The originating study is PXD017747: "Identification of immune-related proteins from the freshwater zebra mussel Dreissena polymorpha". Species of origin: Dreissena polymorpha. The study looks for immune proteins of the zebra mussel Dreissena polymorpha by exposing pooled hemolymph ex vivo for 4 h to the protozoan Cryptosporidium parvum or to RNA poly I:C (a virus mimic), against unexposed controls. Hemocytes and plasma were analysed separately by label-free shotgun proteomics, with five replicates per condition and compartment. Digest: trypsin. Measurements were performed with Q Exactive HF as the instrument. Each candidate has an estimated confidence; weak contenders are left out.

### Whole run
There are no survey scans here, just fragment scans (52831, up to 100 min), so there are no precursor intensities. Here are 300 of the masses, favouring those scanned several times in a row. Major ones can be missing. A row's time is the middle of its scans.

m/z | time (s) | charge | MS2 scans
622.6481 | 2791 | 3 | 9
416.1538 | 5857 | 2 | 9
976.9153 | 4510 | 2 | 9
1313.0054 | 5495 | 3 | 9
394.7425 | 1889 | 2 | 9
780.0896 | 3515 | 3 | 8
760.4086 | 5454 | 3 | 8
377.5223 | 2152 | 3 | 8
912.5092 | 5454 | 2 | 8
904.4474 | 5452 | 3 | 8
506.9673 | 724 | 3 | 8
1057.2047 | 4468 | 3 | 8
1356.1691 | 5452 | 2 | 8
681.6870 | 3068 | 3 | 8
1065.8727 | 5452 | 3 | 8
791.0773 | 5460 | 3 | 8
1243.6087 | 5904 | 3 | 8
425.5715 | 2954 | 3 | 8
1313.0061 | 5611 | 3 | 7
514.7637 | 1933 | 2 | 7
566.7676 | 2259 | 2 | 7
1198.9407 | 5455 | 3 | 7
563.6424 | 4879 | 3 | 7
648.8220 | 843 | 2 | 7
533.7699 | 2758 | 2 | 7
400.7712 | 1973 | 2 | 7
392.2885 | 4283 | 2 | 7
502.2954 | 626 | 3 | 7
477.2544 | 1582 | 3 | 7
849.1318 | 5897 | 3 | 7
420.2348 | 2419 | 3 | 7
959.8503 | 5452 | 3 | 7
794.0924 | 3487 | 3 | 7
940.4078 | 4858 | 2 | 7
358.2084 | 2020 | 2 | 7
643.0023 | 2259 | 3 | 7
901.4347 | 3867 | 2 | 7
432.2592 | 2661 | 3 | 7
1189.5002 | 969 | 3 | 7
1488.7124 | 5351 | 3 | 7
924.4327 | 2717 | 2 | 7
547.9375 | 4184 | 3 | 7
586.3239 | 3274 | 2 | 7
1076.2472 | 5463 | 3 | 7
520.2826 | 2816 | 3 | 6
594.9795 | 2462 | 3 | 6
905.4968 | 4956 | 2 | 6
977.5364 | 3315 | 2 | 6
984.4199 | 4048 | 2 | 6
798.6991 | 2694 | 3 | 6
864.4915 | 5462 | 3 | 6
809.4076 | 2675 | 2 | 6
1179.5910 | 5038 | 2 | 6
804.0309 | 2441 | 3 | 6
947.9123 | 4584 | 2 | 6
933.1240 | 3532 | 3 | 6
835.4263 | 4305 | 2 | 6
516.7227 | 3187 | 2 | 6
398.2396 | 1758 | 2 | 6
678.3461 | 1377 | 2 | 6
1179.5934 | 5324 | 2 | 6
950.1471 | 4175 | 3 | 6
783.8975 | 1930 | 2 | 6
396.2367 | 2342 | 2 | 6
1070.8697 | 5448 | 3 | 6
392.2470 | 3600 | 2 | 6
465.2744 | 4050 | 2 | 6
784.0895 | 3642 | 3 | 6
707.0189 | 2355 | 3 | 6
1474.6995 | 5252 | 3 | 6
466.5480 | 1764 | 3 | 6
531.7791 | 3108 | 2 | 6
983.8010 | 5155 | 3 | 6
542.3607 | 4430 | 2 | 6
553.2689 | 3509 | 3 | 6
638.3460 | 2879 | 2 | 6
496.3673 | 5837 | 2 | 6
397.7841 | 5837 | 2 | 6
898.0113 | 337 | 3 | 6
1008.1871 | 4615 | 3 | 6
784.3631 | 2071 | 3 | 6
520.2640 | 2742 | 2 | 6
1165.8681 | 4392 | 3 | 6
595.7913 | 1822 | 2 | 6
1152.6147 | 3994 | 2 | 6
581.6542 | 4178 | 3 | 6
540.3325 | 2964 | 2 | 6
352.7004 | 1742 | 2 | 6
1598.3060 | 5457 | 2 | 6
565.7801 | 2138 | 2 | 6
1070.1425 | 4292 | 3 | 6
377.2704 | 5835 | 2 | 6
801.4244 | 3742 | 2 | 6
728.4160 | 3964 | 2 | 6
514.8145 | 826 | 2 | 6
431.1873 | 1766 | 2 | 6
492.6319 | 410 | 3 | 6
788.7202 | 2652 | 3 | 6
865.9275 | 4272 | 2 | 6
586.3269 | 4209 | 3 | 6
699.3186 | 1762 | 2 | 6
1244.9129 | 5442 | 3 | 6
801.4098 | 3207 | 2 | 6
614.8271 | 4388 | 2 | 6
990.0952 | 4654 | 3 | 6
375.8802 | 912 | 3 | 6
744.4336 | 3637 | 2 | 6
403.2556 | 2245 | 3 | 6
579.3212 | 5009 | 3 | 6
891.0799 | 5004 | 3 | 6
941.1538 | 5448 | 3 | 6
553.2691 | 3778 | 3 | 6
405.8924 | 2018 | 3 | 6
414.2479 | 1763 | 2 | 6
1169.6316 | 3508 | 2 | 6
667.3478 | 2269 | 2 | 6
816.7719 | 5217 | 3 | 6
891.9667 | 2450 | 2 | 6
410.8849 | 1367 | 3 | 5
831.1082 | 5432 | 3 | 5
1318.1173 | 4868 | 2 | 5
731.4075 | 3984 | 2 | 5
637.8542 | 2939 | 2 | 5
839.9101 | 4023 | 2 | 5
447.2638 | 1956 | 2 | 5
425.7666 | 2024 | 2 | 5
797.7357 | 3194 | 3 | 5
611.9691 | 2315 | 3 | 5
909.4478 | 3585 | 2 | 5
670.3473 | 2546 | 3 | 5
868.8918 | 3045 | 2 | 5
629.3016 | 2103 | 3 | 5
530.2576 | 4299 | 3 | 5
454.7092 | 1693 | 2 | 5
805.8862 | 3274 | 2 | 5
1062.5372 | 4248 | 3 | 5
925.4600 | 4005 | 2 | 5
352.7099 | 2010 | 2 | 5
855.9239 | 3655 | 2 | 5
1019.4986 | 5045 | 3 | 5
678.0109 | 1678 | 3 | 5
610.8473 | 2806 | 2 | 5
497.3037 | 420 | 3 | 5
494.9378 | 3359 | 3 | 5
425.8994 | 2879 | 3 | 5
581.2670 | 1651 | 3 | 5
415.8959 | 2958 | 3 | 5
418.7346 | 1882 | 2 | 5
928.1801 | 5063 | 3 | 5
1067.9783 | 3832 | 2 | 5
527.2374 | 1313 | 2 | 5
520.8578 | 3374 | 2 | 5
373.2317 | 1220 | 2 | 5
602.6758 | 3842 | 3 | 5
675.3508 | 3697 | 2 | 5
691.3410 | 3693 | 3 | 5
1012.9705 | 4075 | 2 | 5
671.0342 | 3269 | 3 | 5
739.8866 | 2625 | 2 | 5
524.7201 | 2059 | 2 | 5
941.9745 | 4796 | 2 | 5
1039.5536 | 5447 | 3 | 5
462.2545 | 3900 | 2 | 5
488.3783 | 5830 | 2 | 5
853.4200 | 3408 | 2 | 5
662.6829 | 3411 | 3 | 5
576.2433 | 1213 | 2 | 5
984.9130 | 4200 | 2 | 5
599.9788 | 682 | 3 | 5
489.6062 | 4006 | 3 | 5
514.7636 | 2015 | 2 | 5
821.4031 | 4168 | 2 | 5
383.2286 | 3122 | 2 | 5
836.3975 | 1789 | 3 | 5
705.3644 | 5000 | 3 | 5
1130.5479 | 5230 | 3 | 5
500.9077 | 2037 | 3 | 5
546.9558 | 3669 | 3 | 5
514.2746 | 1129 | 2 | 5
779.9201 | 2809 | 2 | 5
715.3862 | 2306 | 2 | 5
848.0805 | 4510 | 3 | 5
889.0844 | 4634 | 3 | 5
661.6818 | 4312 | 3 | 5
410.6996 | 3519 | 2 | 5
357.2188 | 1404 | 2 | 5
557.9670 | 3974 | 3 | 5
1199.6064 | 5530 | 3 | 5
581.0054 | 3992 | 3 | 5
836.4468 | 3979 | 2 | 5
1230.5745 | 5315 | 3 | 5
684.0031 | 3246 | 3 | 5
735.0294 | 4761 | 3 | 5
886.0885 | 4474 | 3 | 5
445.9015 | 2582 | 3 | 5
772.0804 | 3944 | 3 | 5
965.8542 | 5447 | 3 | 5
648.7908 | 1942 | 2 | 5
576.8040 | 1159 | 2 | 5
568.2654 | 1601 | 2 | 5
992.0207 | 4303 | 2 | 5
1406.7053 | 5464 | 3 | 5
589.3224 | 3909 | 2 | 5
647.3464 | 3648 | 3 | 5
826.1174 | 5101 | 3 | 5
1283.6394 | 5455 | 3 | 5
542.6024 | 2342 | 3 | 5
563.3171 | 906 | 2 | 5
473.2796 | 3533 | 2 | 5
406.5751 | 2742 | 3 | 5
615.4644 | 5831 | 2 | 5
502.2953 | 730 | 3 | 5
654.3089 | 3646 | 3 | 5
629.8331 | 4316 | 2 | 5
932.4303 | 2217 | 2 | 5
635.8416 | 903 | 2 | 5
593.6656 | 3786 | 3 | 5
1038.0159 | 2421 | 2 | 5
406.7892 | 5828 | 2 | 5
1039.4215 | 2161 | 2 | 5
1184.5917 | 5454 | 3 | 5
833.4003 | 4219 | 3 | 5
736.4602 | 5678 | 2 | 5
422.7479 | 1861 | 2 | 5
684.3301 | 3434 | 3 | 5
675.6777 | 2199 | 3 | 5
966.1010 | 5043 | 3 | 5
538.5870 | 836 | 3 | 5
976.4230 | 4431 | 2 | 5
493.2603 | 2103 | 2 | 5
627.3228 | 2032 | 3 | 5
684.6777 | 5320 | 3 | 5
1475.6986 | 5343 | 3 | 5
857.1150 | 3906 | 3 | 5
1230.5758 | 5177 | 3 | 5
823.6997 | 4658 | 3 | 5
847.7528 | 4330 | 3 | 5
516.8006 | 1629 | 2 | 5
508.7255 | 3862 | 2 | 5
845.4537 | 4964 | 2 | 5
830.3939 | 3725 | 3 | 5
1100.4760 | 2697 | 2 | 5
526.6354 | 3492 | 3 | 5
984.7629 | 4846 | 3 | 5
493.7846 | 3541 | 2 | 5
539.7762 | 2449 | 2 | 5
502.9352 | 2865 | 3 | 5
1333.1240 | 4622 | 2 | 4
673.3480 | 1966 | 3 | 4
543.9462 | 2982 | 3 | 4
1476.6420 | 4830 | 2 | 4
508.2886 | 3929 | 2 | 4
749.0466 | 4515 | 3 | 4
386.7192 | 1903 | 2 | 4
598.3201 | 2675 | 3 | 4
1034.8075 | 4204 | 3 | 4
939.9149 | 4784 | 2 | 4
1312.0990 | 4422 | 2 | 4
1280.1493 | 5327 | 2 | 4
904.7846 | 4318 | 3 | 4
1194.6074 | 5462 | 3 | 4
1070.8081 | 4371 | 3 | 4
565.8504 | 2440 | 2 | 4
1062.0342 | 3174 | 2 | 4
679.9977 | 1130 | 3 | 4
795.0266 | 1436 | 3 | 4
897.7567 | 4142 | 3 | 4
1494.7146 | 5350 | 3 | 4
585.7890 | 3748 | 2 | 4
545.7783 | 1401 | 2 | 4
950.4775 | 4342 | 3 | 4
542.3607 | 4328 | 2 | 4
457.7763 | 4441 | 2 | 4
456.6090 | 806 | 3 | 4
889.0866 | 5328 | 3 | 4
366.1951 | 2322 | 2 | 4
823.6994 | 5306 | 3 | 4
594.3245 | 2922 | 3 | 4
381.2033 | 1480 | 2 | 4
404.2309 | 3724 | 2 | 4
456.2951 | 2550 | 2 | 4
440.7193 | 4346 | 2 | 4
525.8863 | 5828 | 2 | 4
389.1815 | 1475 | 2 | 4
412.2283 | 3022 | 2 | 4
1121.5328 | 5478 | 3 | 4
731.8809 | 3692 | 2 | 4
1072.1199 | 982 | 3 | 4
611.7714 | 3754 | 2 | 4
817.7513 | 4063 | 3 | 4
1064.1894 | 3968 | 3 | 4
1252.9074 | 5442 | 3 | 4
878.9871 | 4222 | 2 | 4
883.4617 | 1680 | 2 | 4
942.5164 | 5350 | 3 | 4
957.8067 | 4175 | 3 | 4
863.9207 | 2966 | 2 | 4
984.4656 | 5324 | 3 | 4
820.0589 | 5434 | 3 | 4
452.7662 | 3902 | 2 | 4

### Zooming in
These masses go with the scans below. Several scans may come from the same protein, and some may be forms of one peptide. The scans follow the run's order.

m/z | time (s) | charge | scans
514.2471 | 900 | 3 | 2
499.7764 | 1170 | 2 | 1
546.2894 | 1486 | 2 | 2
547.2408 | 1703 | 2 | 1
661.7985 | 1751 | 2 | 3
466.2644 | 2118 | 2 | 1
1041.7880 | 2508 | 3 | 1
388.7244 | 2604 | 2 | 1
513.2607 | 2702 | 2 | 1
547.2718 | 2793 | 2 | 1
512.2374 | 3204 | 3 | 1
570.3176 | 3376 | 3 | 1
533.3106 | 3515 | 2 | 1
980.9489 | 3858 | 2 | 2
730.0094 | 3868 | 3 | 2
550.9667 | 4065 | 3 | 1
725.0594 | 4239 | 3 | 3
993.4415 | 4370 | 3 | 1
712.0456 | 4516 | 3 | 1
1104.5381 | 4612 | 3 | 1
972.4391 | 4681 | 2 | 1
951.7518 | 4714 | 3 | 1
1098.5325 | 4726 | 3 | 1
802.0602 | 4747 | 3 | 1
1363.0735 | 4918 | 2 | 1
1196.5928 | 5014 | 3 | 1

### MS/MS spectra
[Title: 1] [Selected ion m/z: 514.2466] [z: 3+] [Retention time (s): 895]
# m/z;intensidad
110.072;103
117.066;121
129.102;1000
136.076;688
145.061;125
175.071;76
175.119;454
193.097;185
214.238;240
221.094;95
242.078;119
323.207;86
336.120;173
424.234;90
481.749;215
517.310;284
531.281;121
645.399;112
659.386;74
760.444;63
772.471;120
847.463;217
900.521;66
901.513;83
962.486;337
Assignment: GSDGYVDSDKKVDR
Confidence: very high
From: Selenoprotein W (DPMN_071657, A0A9D4BVY1)
Annotated peaks: 117.07 a2, 136.08 imm(Y), 145.06 b2, 175.12 y1, 242.08 b3-H2O, 323.21 y5^2+, 336.12 internal DGY, 424.23 y7^2+, 481.75 y8^2+, 517.31 y4, 531.28 y9^2+, 645.40 y5, 847.46 y7, 962.49 y8

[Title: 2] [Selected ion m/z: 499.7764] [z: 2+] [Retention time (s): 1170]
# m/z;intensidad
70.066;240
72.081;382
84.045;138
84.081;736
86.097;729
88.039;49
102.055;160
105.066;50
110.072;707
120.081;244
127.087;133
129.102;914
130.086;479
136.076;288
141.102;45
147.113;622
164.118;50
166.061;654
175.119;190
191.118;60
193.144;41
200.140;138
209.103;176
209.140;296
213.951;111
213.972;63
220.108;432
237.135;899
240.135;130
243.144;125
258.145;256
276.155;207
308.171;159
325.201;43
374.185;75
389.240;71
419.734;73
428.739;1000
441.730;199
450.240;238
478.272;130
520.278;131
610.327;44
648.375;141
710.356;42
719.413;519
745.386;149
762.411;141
Assignment: VHAK(+43.01)MIEK
Confidence: high
From: TCTP domain-containing protein (DPMN_139283, A0A9D4G983)
Annotated peaks: 72.08 imm(V), 84.05 imm(E-H2O), 84.08 imm(K-NH3), 86.10 imm(L/I), 102.06 imm(E), 110.07 imm(H), 129.10 y1-H2O, 130.09 y1-NH3, 147.11 y1, 209.10 internal HA, 209.14 a2, 237.14 b2, 240.14 b4^2+, 243.14 internal AK(+43.01), 258.15 y2-H2O, 276.16 y2, 308.17 b3, 374.19 internal AK(+43.01)M, 389.24 y3, 441.73 y7-NH3^2+, 450.24 y7^2+, 520.28 y4, 745.39 y6-NH3, 762.41 y6

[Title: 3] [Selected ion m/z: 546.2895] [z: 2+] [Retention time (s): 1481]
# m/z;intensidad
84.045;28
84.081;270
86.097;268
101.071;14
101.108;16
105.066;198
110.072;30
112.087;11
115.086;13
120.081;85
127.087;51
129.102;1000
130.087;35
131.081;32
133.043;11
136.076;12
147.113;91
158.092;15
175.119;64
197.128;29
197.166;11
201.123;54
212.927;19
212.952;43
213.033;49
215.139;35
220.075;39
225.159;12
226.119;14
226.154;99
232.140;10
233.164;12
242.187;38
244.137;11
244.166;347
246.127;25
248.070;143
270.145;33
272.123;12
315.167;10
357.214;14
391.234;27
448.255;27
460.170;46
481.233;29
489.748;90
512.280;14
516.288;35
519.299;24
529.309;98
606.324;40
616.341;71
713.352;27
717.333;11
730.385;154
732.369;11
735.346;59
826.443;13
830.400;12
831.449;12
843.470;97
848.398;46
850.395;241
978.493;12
Assignment: LKDESAGFPK
Confidence: very high
From: TCTP domain-containing protein (DPMN_139283, A0A9D4G983)
Annotated peaks: 84.05 imm(E-H2O), 84.08 imm(K-NH3), 86.10 imm(L/I), 101.11 imm(K), 120.08 imm(F), 129.10 y1-H2O, 130.09 y1-NH3, 147.11 y1, 225.16 b2-NH3, 226.15 y2-H2O, 242.19 b2, 244.17 y2, 357.21 b3, 391.23 y3, 448.26 y4, 481.23 y9-NH3^2+, 489.75 y9^2+, 606.32 y6, 830.40 b8-H2O, 850.40 y8, 978.49 y9

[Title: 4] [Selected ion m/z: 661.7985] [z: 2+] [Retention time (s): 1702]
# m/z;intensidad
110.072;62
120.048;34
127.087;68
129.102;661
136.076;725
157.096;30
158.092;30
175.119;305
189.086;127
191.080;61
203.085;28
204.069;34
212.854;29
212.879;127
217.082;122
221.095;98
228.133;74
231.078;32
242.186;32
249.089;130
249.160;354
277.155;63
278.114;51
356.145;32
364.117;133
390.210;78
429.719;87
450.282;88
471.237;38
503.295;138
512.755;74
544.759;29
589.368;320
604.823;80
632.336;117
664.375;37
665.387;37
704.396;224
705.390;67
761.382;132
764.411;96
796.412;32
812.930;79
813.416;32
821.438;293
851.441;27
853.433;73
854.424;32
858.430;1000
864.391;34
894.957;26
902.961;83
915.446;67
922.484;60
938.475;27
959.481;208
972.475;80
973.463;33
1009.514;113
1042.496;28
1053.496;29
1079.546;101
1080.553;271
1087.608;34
Assignment: SEM(+15.99)TPEELSQR
Confidence: very high
From: Small nuclear ribonucleoprotein Sm D2 (DPMN_094734, A0A9D4L5L1)
Annotated peaks: 158.09 y1-NH3, 175.12 y1, 189.09 a2, 217.08 b2, 356.15 internal PEE, 364.12 b3, 390.21 y3, 429.72 y7^2+, 471.24 y8-H2O^2+, 503.30 y4, 544.76 y9-H2O^2+, 632.34 y5, 761.38 y6, 858.43 y7, 959.48 y8

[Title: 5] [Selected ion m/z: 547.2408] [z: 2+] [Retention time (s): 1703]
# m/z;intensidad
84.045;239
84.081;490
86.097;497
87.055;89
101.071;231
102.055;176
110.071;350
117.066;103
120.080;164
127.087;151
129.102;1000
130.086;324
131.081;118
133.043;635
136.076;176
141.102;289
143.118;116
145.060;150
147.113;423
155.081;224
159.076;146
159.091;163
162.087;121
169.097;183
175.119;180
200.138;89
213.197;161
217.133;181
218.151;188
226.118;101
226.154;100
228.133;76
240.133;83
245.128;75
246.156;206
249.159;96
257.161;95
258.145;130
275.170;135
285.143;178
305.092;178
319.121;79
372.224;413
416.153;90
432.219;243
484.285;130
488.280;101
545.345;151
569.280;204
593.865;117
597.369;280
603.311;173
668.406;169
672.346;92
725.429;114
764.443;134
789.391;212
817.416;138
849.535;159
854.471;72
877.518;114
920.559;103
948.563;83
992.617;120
Assignment: SGC(+57.02)WDNVQK
Confidence: very high
From: Phospholipase B-like (DPMN_083818, A0A9D4BIT9)
Annotated peaks: 84.05 imm(Q-NH3), 84.08 imm(K-NH3), 87.06 imm(N), 101.07 imm(Q), 117.07 a2, 129.10 y1-H2O, 130.09 y1-NH3, 133.04 imm(C(cam)), 145.06 b2, 147.11 y1, 159.09 imm(W), 257.16 y2-H2O, 258.15 y2-NH3, 275.17 y2, 305.09 b3, 488.28 y4, 603.31 y5, 789.39 y6

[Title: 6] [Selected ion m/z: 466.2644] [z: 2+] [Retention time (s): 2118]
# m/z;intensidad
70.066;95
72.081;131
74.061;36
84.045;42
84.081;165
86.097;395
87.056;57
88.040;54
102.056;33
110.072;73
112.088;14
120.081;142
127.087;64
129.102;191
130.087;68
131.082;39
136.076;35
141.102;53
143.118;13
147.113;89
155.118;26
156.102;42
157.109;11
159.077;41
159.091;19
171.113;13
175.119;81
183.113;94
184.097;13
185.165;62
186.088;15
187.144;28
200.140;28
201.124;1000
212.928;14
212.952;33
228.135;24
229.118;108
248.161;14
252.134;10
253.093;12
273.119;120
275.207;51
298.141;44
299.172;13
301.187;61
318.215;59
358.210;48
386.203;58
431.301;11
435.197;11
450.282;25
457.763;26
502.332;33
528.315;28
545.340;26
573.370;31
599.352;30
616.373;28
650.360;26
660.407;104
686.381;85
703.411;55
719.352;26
Assignment: DLSANIK(+43.01)K
Confidence: high
From: TCTP domain-containing protein (DPMN_139283, A0A9D4G983)
Annotated peaks: 84.08 imm(K-NH3), 86.10 imm(L/I), 87.06 imm(N), 88.04 a1, 129.10 y1-H2O, 130.09 y1-NH3, 131.08 internal SA-CO, 147.11 y1, 159.08 internal SA, 186.09 internal AN, 200.14 internal NI-CO, 201.12 a2, 228.14 internal NI, 229.12 b2, 273.12 internal SAN, 298.14 b3-H2O, 299.17 internal ANI, 301.19 y2-NH3, 318.22 y2, 386.20 internal LSAN, 431.30 y3, 528.32 y4-NH3, 545.34 y4, 599.35 y5-NH3, 616.37 y5, 686.38 y6-NH3, 703.41 y6

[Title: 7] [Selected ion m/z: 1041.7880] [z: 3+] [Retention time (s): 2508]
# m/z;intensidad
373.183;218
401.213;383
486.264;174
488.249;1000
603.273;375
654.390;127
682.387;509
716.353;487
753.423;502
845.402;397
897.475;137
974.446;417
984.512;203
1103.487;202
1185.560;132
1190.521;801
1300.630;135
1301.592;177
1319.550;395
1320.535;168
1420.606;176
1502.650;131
Assignment: SERLPVASGSSNDSDNSTESEEELDSPER
Confidence: very high
From: Serine/threonine-protein phosphatase 6 regulatory subunit 3 (DPMN_013024, A0A9D4N859)
Annotated peaks: 373.18 b3, 401.21 y3, 486.26 b4, 488.25 y4, 603.27 y5, 654.39 a6, 682.39 b6, 716.35 y6, 753.42 b7, 845.40 y7, 897.48 b9, 974.45 y8, 984.51 b10, 1103.49 y9, 1190.52 y10, 1300.63 b13, 1319.55 y11, 1420.61 y12, 1502.65 b15

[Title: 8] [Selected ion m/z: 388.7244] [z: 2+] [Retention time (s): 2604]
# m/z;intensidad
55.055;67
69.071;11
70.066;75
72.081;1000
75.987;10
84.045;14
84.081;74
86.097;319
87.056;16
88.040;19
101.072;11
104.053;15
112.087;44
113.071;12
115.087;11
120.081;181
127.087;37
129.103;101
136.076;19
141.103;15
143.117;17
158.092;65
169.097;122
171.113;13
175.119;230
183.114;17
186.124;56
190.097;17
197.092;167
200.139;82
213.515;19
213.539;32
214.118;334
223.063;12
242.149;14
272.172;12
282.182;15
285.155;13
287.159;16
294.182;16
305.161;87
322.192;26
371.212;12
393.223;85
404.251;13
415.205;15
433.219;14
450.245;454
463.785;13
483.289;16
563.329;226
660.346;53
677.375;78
Assignment: VNIGAFR
Confidence: very high
From: COP9 signalosome complex subunit 5 (DPMN_030525, A0A9D4M125)
Annotated peaks: 72.08 imm(V), 86.10 imm(L/I), 87.06 imm(N), 112.09 imm(R-NH3), 120.08 imm(F), 143.12 internal IG-CO, 158.09 y1-NH3, 171.11 internal IG, 175.12 y1, 186.12 a2, 197.09 b2-NH3, 214.12 b2, 242.15 internal IGA, 285.16 internal NIG, 305.16 y2-NH3, 393.22 y3, 433.22 y4-NH3, 450.25 y4, 563.33 y5, 660.35 y6-NH3, 677.38 y6

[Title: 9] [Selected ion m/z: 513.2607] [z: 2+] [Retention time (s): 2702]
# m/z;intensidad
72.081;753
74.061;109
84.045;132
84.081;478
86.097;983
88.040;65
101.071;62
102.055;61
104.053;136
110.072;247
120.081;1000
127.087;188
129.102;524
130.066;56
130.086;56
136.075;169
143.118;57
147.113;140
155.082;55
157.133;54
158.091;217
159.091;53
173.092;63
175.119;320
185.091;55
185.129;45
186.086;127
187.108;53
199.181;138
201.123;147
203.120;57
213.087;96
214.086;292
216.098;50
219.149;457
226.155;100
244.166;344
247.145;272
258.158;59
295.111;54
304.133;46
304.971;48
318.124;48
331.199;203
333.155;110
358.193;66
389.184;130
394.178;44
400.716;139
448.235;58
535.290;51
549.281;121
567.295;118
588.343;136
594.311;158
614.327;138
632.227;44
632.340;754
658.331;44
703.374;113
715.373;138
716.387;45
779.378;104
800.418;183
Assignment: VFM(+15.99)PGFSPK
Confidence: very high
From: Phospholipase B-like (DPMN_083818, A0A9D4BIT9)
Annotated peaks: 72.08 imm(V), 84.08 imm(K-NH3), 104.05 imm(M), 120.08 imm(F), 129.10 y1-H2O, 130.09 y1-NH3, 147.11 y1, 219.15 a2, 226.16 y2-H2O, 244.17 y2, 247.15 b2, 331.20 y3, 389.18 internal PGFS, 394.18 b3, 535.29 y5, 614.33 y6-H2O, 632.34 y6, 715.37 y7-CH4SO, 779.38 y7

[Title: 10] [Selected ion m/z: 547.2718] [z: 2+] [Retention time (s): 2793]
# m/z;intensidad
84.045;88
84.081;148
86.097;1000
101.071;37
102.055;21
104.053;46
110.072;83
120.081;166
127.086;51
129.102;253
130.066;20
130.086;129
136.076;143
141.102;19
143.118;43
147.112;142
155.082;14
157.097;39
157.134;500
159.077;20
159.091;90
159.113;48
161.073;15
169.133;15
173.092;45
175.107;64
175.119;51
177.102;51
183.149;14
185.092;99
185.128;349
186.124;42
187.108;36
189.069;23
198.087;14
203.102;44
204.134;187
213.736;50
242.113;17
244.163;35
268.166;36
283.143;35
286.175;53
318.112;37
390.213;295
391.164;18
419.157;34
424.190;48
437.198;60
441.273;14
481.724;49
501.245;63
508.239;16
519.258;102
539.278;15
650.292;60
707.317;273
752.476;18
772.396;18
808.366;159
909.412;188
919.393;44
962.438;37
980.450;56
Assignment: LATTGMEWGK
Confidence: very high
From: Phospholipase B-like (DPMN_083818, A0A9D4BIT9)
Annotated peaks: 84.05 imm(E-H2O), 84.08 imm(K-NH3), 86.10 imm(L/I), 102.06 imm(E), 104.05 imm(M), 129.10 y1-H2O, 130.09 y1-NH3, 147.11 y1, 155.08 internal AT-H2O, 157.13 a2, 159.08 internal TG, 159.09 imm(W), 161.07 internal GM-CO, 173.09 internal AT, 175.11 internal TT-CO, 185.09 internal TT-H2O, 185.13 b2, 186.12 y2-H2O, 187.11 y2-NH3, 189.07 internal GM, 203.10 internal TT, 204.13 y2, 268.17 b3-H2O, 286.18 b3, 318.11 internal GME, 390.21 y3, 391.16 internal TTGM, 419.16 internal TGME, 481.72 y9-H2O^2+, 501.25 y4-H2O, 519.26 y4, 650.29 y5, 707.32 y6, 808.37 y7, 909.41 y8, 962.44 y9-H2O, 980.45 y9

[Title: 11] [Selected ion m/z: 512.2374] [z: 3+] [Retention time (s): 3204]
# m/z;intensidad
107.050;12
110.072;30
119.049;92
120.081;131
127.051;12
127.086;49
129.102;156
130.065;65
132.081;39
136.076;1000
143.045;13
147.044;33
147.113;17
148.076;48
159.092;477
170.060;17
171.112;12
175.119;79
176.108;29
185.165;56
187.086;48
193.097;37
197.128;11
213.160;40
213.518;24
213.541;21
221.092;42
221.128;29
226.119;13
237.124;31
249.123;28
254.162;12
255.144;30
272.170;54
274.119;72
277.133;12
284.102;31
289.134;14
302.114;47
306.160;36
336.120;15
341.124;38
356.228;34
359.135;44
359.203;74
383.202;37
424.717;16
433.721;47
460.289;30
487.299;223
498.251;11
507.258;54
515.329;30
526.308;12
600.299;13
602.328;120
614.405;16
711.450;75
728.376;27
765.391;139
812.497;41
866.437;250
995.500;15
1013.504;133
Assignment: YGDWFTYDKSPR
Confidence: very high
From: Phospholipase B-like (DPMN_083818, A0A9D4BIT9)
Annotated peaks: 120.08 imm(F), 136.08 imm(Y), 159.09 imm(W), 175.12 y1, 193.10 a2, 221.09 b2, 221.13 internal FT-CO, 249.12 internal FT, 254.16 y2-H2O, 255.14 y2-NH3, 272.17 y2, 274.12 internal DW-CO, 302.11 internal DW, 336.12 b3, 359.14 internal GDW, 359.20 y3, 383.20 y6^2+, 424.72 y7-H2O^2+, 433.72 y7^2+, 487.30 y4, 498.25 y8-H2O^2+, 507.26 y8^2+, 600.30 y9^2+, 602.33 y5, 765.39 y6, 866.44 y7, 995.50 y8-H2O, 1013.50 y8

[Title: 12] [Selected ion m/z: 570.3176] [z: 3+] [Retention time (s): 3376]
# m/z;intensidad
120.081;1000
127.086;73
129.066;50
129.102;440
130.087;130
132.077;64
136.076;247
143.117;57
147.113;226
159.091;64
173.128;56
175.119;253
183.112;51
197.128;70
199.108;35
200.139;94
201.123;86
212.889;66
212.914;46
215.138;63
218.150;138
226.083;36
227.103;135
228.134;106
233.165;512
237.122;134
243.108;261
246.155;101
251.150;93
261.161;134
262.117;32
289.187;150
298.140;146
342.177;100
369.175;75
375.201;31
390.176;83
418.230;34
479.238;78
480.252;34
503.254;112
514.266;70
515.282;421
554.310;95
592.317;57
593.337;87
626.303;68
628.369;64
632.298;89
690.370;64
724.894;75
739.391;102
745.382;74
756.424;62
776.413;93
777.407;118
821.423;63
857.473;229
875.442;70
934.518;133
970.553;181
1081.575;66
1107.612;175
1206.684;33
Assignment: LFNQVHLTQLPEAAK
Confidence: very high
From: COP9 signalosome complex subunit 5 (DPMN_030525, A0A9D4M125)
Annotated peaks: 120.08 imm(F), 129.10 y1-H2O, 130.09 y1-NH3, 147.11 y1, 197.13 internal LT-H2O, 199.11 internal PE-CO, 200.14 y2-H2O, 201.12 y2-NH3, 215.14 internal LT, 218.15 y2, 227.10 internal PE, 228.13 internal QV, 233.17 a2, 243.11 internal NQ, 251.15 internal HL, 261.16 b2, 262.12 internal FN, 289.19 y3, 298.14 internal PEA, 342.18 internal NQV, 369.18 internal PEAA, 375.20 b3, 390.18 internal FNQ, 418.23 y4, 479.24 internal NQVH, 480.25 internal HLTQ, 503.25 b4, 515.28 y5, 554.31 y10^2+, 628.37 y6, 724.89 y13^2+, 739.39 b6, 756.42 y7, 857.47 y8, 970.55 y9, 1081.58 b9, 1107.61 y10, 1206.68 y11

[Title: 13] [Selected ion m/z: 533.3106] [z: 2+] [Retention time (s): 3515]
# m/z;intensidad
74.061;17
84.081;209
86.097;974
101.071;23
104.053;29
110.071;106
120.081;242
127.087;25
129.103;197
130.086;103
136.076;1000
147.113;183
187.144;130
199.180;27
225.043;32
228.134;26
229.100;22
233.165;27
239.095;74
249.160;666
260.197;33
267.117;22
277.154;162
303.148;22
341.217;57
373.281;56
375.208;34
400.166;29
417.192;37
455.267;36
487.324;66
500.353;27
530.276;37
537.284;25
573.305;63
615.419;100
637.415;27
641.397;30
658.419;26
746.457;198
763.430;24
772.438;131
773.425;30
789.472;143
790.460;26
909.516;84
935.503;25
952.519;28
Assignment: LYMK(+43.01)NLIK
Confidence: high
From: TCTP domain-containing protein (DPMN_139283, A0A9D4G983)
Annotated peaks: 84.08 imm(K-NH3), 86.10 imm(L/I), 104.05 imm(M), 129.10 y1-H2O, 130.09 y1-NH3, 136.08 imm(Y), 147.11 y1, 228.13 internal NL, 249.16 a2, 260.20 y2, 277.15 b2, 303.15 internal MK(+43.01), 341.22 internal NLI, 373.28 y3, 417.19 internal MK(+43.01)N, 487.32 y4, 530.28 internal MK(+43.01)NL, 641.40 y5-NH3, 658.42 y5, 772.44 y6-NH3, 789.47 y6, 935.50 y7-NH3

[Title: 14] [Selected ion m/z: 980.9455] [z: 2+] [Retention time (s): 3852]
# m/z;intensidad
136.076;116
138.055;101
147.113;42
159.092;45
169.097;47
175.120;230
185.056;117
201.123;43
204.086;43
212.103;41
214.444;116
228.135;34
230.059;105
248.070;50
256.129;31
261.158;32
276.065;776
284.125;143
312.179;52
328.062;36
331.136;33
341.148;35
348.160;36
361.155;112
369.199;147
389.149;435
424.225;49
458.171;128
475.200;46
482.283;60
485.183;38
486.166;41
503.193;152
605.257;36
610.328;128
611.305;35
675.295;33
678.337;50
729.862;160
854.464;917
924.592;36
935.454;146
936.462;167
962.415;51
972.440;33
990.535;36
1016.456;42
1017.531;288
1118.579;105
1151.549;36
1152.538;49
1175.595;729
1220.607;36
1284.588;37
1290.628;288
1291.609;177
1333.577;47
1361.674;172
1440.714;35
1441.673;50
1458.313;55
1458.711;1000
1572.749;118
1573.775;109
Assignment: C(+57.02)DLNPADGTYPFGALGHR
Confidence: high
From: Phospholipase B-like (DPMN_083818, A0A9D4BIT9)
Annotated peaks: 136.08 imm(Y), 169.10 internal PA, 175.12 y1, 212.10 internal NP, 228.14 internal LN, 248.07 a2, 276.07 b2, 284.13 internal PAD, 312.18 y2, 341.15 internal PADG, 361.16 a3, 369.20 y3, 389.15 b3, 475.20 a4, 482.28 y4, 485.18 b4-H2O, 486.17 b4-NH3, 503.19 b4, 605.26 internal PADGTY, 729.86 y14^2+, 854.46 y8, 972.44 precursor-NH3^2+, 1017.53 y9, 1118.58 y10, 1175.60 y11, 1290.63 y12, 1361.67 y13, 1440.71 y14-H2O, 1441.67 y14-NH3, 1458.71 y14, 1572.75 y15

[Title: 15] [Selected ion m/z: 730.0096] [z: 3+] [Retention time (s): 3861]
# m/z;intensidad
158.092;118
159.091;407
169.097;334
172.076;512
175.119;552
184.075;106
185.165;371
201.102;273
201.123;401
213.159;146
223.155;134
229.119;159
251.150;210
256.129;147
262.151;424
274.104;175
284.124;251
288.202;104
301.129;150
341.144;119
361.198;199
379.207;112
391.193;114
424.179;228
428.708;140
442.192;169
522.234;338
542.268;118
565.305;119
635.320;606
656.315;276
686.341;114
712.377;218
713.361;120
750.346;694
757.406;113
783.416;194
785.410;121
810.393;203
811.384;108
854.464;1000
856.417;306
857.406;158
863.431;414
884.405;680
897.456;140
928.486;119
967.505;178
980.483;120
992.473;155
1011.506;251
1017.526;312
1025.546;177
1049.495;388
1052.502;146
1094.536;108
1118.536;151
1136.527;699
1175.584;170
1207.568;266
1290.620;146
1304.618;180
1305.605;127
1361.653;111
Against scan 14, the neutral mass is about 227.13 Da heavier. Shared peaks include that scan's y1, y8, y9, y11, y12 and y13.
Assignment: ARC(+57.02)DLNPADGTYPFGALGHR
Confidence: moderate
From: Phospholipase B-like (DPMN_083818, A0A9D4BIT9), if the peptide is right
Annotated peaks: 158.09 y1-NH3, 175.12 y1, 379.21 y7^2+, 757.41 y7, 854.46 y8, 1017.53 y9, 1175.58 y11, 1290.62 y12, 1361.65 y13

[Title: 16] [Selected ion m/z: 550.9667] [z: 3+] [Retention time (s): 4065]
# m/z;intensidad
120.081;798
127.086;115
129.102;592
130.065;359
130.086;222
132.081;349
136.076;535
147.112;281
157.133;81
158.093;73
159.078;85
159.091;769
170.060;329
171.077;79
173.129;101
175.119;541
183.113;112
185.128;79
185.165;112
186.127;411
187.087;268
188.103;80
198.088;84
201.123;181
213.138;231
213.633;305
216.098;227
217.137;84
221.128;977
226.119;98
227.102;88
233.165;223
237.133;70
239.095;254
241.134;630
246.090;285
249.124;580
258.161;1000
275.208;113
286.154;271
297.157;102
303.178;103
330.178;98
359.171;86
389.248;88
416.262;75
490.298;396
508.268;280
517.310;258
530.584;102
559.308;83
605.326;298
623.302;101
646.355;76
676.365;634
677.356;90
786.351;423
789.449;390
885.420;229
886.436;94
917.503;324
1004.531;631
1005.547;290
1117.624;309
Assignment: WVTFLSGALADTNKK
Confidence: very high
From: Serine/threonine-protein phosphatase 6 regulatory subunit 3 (DPMN_013024, A0A9D4N859)
Annotated peaks: 120.08 imm(F), 129.10 y1-H2O, 130.09 y1-NH3, 147.11 y1, 159.09 imm(W), 198.09 internal SGA-H2O, 216.10 internal SGA, 258.16 a2, 275.21 y2, 286.15 b2, 389.25 y3, 490.30 y4, 559.31 y11^2+, 605.33 y5, 676.37 y6, 789.45 y7, 917.50 y9, 1004.53 y10, 1117.62 y11

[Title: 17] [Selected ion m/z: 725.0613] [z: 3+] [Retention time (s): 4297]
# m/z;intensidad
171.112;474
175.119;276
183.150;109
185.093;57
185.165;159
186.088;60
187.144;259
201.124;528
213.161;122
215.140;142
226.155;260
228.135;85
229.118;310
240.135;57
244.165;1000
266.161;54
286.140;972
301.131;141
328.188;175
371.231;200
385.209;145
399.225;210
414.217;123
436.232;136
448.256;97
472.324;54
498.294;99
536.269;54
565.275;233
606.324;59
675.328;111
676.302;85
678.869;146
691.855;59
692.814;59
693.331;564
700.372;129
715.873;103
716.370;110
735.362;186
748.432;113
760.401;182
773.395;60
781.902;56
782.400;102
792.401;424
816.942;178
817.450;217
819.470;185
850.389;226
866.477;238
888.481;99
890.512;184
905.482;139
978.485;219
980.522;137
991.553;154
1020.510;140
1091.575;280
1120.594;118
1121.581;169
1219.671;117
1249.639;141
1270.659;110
Assignment: none found

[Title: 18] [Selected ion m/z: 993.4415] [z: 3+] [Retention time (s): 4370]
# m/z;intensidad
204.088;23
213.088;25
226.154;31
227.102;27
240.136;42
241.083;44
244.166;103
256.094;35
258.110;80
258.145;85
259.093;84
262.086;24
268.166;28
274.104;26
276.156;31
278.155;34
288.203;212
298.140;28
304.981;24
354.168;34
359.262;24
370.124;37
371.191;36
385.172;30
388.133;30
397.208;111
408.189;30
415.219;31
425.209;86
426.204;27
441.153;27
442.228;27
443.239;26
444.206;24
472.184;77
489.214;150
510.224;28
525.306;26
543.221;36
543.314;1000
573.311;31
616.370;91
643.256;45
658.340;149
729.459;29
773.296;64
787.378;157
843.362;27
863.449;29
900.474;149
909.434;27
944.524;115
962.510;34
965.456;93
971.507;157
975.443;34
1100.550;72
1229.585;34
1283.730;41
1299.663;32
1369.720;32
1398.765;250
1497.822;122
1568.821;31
Assignment: GESIDASAFGGNPSAEEEEEALEDPGLEK picked at isotope +1
Confidence: high
From: TCTP domain-containing protein (DPMN_139283, A0A9D4G983)
Annotated peaks: 213.09 internal DP, 241.08 internal EE-H2O, 256.09 b3-H2O, 258.15 y2-H2O, 259.09 internal EE, 268.17 internal PGL, 274.10 b3, 276.16 y2, 370.12 internal EEE-H2O, 385.17 internal PSAE, 388.13 internal EEE, 397.21 internal PGLE, 442.23 y8-NH3^2+, 525.31 y5-H2O, 543.31 y5, 643.26 internal PSAEEE, 658.34 y6, 787.38 y7, 900.47 y8, 971.51 y9, 1100.55 y10, 1229.59 y11

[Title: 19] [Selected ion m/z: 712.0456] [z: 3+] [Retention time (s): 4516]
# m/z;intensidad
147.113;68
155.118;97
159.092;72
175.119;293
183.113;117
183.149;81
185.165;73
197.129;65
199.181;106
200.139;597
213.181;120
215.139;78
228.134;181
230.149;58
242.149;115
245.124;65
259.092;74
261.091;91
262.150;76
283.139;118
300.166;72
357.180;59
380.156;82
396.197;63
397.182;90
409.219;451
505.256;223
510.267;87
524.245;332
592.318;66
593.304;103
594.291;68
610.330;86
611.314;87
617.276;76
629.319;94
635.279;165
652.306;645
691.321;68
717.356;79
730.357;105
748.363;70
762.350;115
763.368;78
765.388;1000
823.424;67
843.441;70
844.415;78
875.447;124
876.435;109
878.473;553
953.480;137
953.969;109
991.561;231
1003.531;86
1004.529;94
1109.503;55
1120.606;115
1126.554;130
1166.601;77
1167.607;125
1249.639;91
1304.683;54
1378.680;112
Assignment: QK(+43.01)NLTKEEELLLQDFSR
Confidence: high
From: Translocon-associated protein subunit gamma (DPMN_162109, A0A9D4EUG4)
Annotated peaks: 175.12 y1, 197.13 internal LT-H2O, 200.14 internal NL-CO, 215.14 internal LT, 228.13 internal NL, 230.15 internal TK, 242.15 internal LQ, 245.12 y2-NH3, 259.09 internal EE, 262.15 y2, 283.14 b2-NH3, 300.17 b2, 357.18 internal LQD, 396.20 b3-H2O, 397.18 b3-NH3, 409.22 y3, 510.27 b4-NH3, 524.25 y4, 610.33 b5-H2O, 611.31 b5-NH3, 635.28 y5-NH3, 652.31 y5, 748.36 y6-NH3, 765.39 y6, 878.47 y7, 991.56 y8, 1003.53 y16^2+, 1120.61 y9, 1249.64 y10, 1378.68 y11

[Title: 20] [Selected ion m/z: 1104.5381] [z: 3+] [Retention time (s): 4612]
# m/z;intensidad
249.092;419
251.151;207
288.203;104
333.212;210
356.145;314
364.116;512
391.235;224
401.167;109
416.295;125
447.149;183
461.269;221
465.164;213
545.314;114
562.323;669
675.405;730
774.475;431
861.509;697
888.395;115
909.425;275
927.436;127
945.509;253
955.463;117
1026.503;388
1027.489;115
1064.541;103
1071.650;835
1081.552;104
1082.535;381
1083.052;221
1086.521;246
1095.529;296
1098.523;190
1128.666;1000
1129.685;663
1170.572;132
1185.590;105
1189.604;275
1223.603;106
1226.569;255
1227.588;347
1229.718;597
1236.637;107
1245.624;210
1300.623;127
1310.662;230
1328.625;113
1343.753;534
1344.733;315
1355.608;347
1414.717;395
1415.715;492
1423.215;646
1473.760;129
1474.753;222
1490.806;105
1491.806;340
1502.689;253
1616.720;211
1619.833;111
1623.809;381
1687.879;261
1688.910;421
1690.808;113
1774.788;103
Assignment: SEM(+15.99)TPEELSQREQEEFNTGPLSVLTQSVK picked at isotope +2
Confidence: moderate
Close rivals: SEM(+15.99)TPEELSQREQEEFN(+0.98)TGPLSVLTQSVK picked at isotope +1 [very low]
A deamidated peptide is hard to tell from a heavier isotope of the unmodified one.
From: Small nuclear ribonucleoprotein Sm D2 (DPMN_094734, A0A9D4L5L1)
Annotated peaks under the best match: 249.09 internal M(+15.99)T, 333.21 y3, 356.15 internal PEE, 364.12 b3, 401.17 b4-CH4SO, 447.15 b4-H2O, 461.27 y4, 465.16 b4, 562.32 y5, 675.41 y6, 774.48 y7, 861.51 y8, 1071.65 y10, 1081.55 y19^2+, 1082.54 precursor-CH4SO^3+, 1128.67 y11, 1229.72 y12, 1236.64 y22-H2O^2+, 1245.62 y22^2+, 1343.75 y13, 1414.72 y25-NH3^2+, 1423.22 y25^2+, 1473.76 y26^2+, 1490.81 y14, 1491.81 y14 iso1, 1619.83 y15

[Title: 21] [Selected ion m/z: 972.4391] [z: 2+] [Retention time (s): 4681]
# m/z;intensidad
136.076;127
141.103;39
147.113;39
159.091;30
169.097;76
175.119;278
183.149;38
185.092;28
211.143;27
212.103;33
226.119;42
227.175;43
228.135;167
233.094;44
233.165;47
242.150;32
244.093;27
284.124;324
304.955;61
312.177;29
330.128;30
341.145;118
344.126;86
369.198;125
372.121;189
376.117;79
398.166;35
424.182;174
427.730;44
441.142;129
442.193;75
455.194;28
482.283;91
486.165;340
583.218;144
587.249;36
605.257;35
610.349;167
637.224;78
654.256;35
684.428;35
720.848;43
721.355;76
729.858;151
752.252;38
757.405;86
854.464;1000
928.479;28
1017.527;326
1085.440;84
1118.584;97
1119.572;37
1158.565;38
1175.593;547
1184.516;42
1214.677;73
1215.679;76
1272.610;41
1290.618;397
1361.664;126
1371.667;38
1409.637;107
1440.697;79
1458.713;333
Compared with scan 14, the neutral mass is about 17.01 Da lighter. The peaks in common include scan 14's y8, y9, y10, y11, y12, y13, y14 and y14^2+.
Assignment: C(+39.99)DLNPADGTYPFGALGHR
Confidence: moderate
From: Phospholipase B-like (DPMN_083818, A0A9D4BIT9), if the peptide is right
Annotated peaks: 136.08 imm(Y), 141.10 internal PA-CO, 169.10 internal PA, 175.12 y1, 212.10 internal NP, 228.14 internal LN, 242.15 internal GAL, 244.09 internal ADG, 284.12 internal PAD, 312.18 y2, 341.15 internal PADG, 344.13 a3, 369.20 y3, 372.12 b3, 398.17 internal NPAD, 442.19 internal PADGT, 482.28 y4, 486.17 b4, 583.22 b5, 605.26 internal PADGTY, 637.22 b6-NH3, 654.26 b6, 720.85 y14-H2O^2+, 729.86 y14^2+, 752.25 b7-NH3, 757.41 y7, 854.46 y8, 1017.53 y9, 1118.58 y10, 1158.57 y11-NH3, 1175.59 y11, 1272.61 y12-H2O, 1290.62 y12, 1361.66 y13, 1440.70 y14-H2O, 1458.71 y14

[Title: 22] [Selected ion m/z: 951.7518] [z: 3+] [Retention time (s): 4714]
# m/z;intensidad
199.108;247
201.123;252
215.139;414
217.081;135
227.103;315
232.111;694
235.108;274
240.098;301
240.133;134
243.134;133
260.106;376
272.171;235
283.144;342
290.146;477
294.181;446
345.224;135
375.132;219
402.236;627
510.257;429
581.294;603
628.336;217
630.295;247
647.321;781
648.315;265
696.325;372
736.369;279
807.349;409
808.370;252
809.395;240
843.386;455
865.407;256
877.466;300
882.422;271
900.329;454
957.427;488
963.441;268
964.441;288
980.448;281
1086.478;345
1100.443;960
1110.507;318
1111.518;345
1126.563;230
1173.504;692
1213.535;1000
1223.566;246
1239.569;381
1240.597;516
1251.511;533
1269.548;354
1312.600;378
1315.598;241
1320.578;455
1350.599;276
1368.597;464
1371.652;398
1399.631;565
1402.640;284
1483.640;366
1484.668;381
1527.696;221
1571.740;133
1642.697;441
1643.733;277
Assignment: KFTDLMEDDSSVYFSENFDASEFK picked at isotope +2
Confidence: very high
From: TCTP domain-containing protein (DPMN_139283, A0A9D4G983)
Annotated peaks: 294.18 y2, 510.26 y4, 581.29 y5, 696.33 y6, 736.37 b6, 843.39 y7, 865.41 b7, 957.43 y8, 980.45 b8, 1086.48 y9, 1173.50 y10, 1251.51 b11-H2O, 1269.55 b11, 1320.58 y11, 1350.60 b12-H2O, 1368.60 b12, 1483.64 y12

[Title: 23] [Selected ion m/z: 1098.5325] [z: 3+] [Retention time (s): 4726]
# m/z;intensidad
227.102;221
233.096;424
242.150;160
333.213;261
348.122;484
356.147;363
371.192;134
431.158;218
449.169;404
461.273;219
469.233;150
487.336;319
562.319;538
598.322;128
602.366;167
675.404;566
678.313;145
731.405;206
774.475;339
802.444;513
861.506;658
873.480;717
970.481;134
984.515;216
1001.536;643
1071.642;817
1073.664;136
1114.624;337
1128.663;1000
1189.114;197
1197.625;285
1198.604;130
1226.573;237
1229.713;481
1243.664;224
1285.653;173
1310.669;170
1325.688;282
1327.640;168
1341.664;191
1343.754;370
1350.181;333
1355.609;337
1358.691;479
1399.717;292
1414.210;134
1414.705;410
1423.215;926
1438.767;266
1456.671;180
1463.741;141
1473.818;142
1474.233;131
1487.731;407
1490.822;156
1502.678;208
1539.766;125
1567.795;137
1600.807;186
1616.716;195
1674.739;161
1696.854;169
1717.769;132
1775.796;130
Assignment: SEMTPEELSQREQEEFNTGPLSVLTQSVK
Confidence: very high
From: Small nuclear ribonucleoprotein Sm D2 (DPMN_094734, A0A9D4L5L1)
Annotated peaks: 227.10 internal PE, 233.10 internal MT, 333.21 y3, 348.12 b3, 356.15 internal PEE, 431.16 b4-H2O, 449.17 b4, 461.27 y4, 469.23 internal PEEL, 562.32 y5, 675.40 y6, 774.48 y7, 861.51 y8, 1071.64 y10, 1128.66 y11, 1189.11 y21^2+, 1229.71 y12, 1343.75 y13, 1414.21 y25-H2O^2+, 1414.71 y25-NH3^2+, 1423.22 y25^2+, 1490.82 y14, 1674.74 b14

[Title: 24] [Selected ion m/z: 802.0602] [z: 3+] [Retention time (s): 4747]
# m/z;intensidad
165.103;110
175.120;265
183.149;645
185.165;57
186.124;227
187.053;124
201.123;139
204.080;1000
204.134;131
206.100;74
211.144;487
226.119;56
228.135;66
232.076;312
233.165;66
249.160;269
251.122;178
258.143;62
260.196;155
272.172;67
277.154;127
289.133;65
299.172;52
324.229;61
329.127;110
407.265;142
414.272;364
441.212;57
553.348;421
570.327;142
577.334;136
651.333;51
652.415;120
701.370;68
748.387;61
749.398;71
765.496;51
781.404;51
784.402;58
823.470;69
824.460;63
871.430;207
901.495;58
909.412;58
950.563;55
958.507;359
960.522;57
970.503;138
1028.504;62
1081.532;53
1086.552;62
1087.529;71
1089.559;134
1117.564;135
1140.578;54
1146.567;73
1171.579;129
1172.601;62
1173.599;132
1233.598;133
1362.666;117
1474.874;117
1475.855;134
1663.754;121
Assignment: C(+57.02)APIIGKWDESGMGVTMYFIK picked at isotope +1
Confidence: very high
From: TCTP domain-containing protein (DPMN_139283, A0A9D4G983)
Annotated peaks: 204.08 a2, 204.13 y3^2+, 232.08 b2, 258.14 internal GVT, 260.20 y2, 277.15 y4-NH3^2+, 324.23 internal PII, 329.13 b3, 407.27 y3, 570.33 y4, 701.37 y5, 784.40 y6-H2O, 901.50 y7, 958.51 y8, 1086.55 y19^2+, 1089.56 y9, 1146.57 y10, 1233.60 y11, 1362.67 y12, 1663.75 y14

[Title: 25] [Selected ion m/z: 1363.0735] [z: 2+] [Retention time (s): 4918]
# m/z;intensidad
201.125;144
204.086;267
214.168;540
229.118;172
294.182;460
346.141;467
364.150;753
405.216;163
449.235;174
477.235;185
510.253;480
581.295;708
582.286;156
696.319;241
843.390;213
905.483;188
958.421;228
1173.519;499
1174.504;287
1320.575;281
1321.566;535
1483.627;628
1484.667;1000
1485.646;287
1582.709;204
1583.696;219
Assignment: FTDLMEDDSSVYFSENFDASEFK picked at isotope +2
Confidence: very high
From: TCTP domain-containing protein (DPMN_139283, A0A9D4G983)
Annotated peaks: 201.13 internal DL-CO, 229.12 internal DL, 294.18 y2, 346.14 b3-H2O, 364.15 b3, 405.22 y3-H2O, 477.24 b4, 510.25 y4, 581.30 y5, 696.32 y6, 843.39 y7, 1173.52 y10, 1320.58 y11, 1483.63 y12, 1582.71 y13

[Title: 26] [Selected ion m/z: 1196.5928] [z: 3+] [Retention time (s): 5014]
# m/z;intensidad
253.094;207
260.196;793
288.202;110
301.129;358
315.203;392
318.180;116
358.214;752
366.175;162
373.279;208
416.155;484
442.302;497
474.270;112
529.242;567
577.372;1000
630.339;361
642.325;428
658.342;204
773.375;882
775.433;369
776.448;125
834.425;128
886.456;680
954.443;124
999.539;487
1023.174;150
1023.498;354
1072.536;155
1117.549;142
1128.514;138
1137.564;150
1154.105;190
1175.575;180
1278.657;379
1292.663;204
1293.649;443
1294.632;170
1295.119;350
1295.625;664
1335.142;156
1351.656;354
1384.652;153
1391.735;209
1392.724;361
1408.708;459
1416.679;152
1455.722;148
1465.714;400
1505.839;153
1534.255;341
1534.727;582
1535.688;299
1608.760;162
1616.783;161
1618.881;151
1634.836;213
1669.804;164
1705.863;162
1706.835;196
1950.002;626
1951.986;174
Assignment: MIIYHDIISNDELFTDSFRVEEVEDGFILK
Confidence: high
From: TCTP domain-containing protein (DPMN_139283, A0A9D4G983)
Annotated peaks: 253.09 internal HD, 260.20 y2, 301.13 internal YH, 318.18 internal GFI, 358.21 b3, 366.18 internal HDI, 373.28 y3, 416.16 internal YHD, 529.24 internal IYHD, 577.37 y5, 630.34 y11-H2O^2+, 658.34 b5, 773.38 b6, 834.43 y14^2+, 886.46 b7, 999.54 b8, 1072.54 y18^2+, 1295.12 y22^2+, 1295.63 y22^2+ iso1, 1351.66 y23^2+, 1465.71 y25^2+, 1534.26 y26^2+, 1534.73 b26^2+

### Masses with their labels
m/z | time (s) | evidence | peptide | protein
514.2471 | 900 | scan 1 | GSDGYVDSDKKVDR | Selenoprotein W (A0A9D4BVY1)
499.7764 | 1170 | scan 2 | VHAK(+43.01)MIEK | TCTP domain-containing protein (A0A9D4G983)
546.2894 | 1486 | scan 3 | LKDESAGFPK | TCTP domain-containing protein (A0A9D4G983)
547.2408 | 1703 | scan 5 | SGC(+57.02)WDNVQK | Phospholipase B-like (A0A9D4BIT9)
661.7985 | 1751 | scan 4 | SEM(+15.99)TPEELSQR | Small nuclear ribonucleoprotein Sm D2 (A0A9D4L5L1)
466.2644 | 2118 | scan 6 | DLSANIK(+43.01)K | TCTP domain-containing protein (A0A9D4G983)
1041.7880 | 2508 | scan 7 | SERLPVASGSSNDSDNSTESEEELDSPER | Serine/threonine-protein phosphatase 6 regulatory subunit 3 (A0A9D4N859)
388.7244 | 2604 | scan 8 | VNIGAFR | COP9 signalosome complex subunit 5 (A0A9D4M125)
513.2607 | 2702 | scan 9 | VFM(+15.99)PGFSPK | Phospholipase B-like (A0A9D4BIT9)
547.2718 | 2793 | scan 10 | LATTGMEWGK | Phospholipase B-like (A0A9D4BIT9)
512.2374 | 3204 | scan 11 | YGDWFTYDKSPR | Phospholipase B-like (A0A9D4BIT9)
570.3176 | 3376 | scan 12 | LFNQVHLTQLPEAAK | COP9 signalosome complex subunit 5 (A0A9D4M125)
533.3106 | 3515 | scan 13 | LYMK(+43.01)NLIK | TCTP domain-containing protein (A0A9D4G983)
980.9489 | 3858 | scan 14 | C(+57.02)DLNPADGTYPFGALGHR | Phospholipase B-like (A0A9D4BIT9)
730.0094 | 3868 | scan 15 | ARC(+57.02)DLNPADGTYPFGALGHR (uncertain) | Phospholipase B-like (A0A9D4BIT9), if the peptide is right
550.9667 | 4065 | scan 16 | WVTFLSGALADTNKK | Serine/threonine-protein phosphatase 6 regulatory subunit 3 (A0A9D4N859)
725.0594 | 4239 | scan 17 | unassigned | -
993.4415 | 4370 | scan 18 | GESIDASAFGGNPSAEEEEEALEDPGLEK picked at isotope +1 | TCTP domain-containing protein (A0A9D4G983)
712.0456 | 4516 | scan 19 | QK(+43.01)NLTKEEELLLQDFSR | Translocon-associated protein subunit gamma (A0A9D4EUG4)
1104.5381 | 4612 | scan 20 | SEM(+15.99)TPEELSQREQEEFNTGPLSVLTQSVK picked at isotope +2 (uncertain) | Small nuclear ribonucleoprotein Sm D2 (A0A9D4L5L1)
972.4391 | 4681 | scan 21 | C(+39.99)DLNPADGTYPFGALGHR (uncertain) | Phospholipase B-like (A0A9D4BIT9), if the peptide is right
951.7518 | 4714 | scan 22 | KFTDLMEDDSSVYFSENFDASEFK picked at isotope +2 | TCTP domain-containing protein (A0A9D4G983)
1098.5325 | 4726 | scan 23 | SEMTPEELSQREQEEFNTGPLSVLTQSVK | Small nuclear ribonucleoprotein Sm D2 (A0A9D4L5L1)
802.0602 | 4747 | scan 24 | C(+57.02)APIIGKWDESGMGVTMYFIK picked at isotope +1 | TCTP domain-containing protein (A0A9D4G983)
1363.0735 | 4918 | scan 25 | FTDLMEDDSSVYFSENFDASEFK picked at isotope +2 | TCTP domain-containing protein (A0A9D4G983)
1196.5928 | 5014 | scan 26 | MIIYHDIISNDELFTDSFRVEEVEDGFILK | TCTP domain-containing protein (A0A9D4G983)

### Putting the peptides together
- Scans 2, 3, 6, 13, 18, 22, 24, 25 and 26: 9 peptides of TCTP domain-containing protein (DPMN_139283, A0A9D4G983). These scans cover residues 1-38, 40-68, 78-87, 97-104 and 122-173 of its 181 residues.
- Scans 4, 20 and 23: 2 peptides of Small nuclear ribonucleoprotein Sm D2 (DPMN_094734, A0A9D4L5L1). These scans cover residues 10-38 of its 119 residues.
- Scans 5, 9, 10, 11 and 14: 5 peptides of Phospholipase B-like (DPMN_083818, A0A9D4BIT9). These scans cover residues 304-313, 334-342, 386-406 and 456-473 of its 541 residues. Scans 15 and 21 may belong here too.
- Scans 7 and 16: 2 peptides of Serine/threonine-protein phosphatase 6 regulatory subunit 3 (DPMN_013024, A0A9D4N859). These scans cover residues 202-216 and 348-376 of its 759 residues.
- Scans 8 and 12: 2 peptides of COP9 signalosome complex subunit 5 (DPMN_030525, A0A9D4M125). These scans cover residues 178-184 and 324-338 of its 338 residues.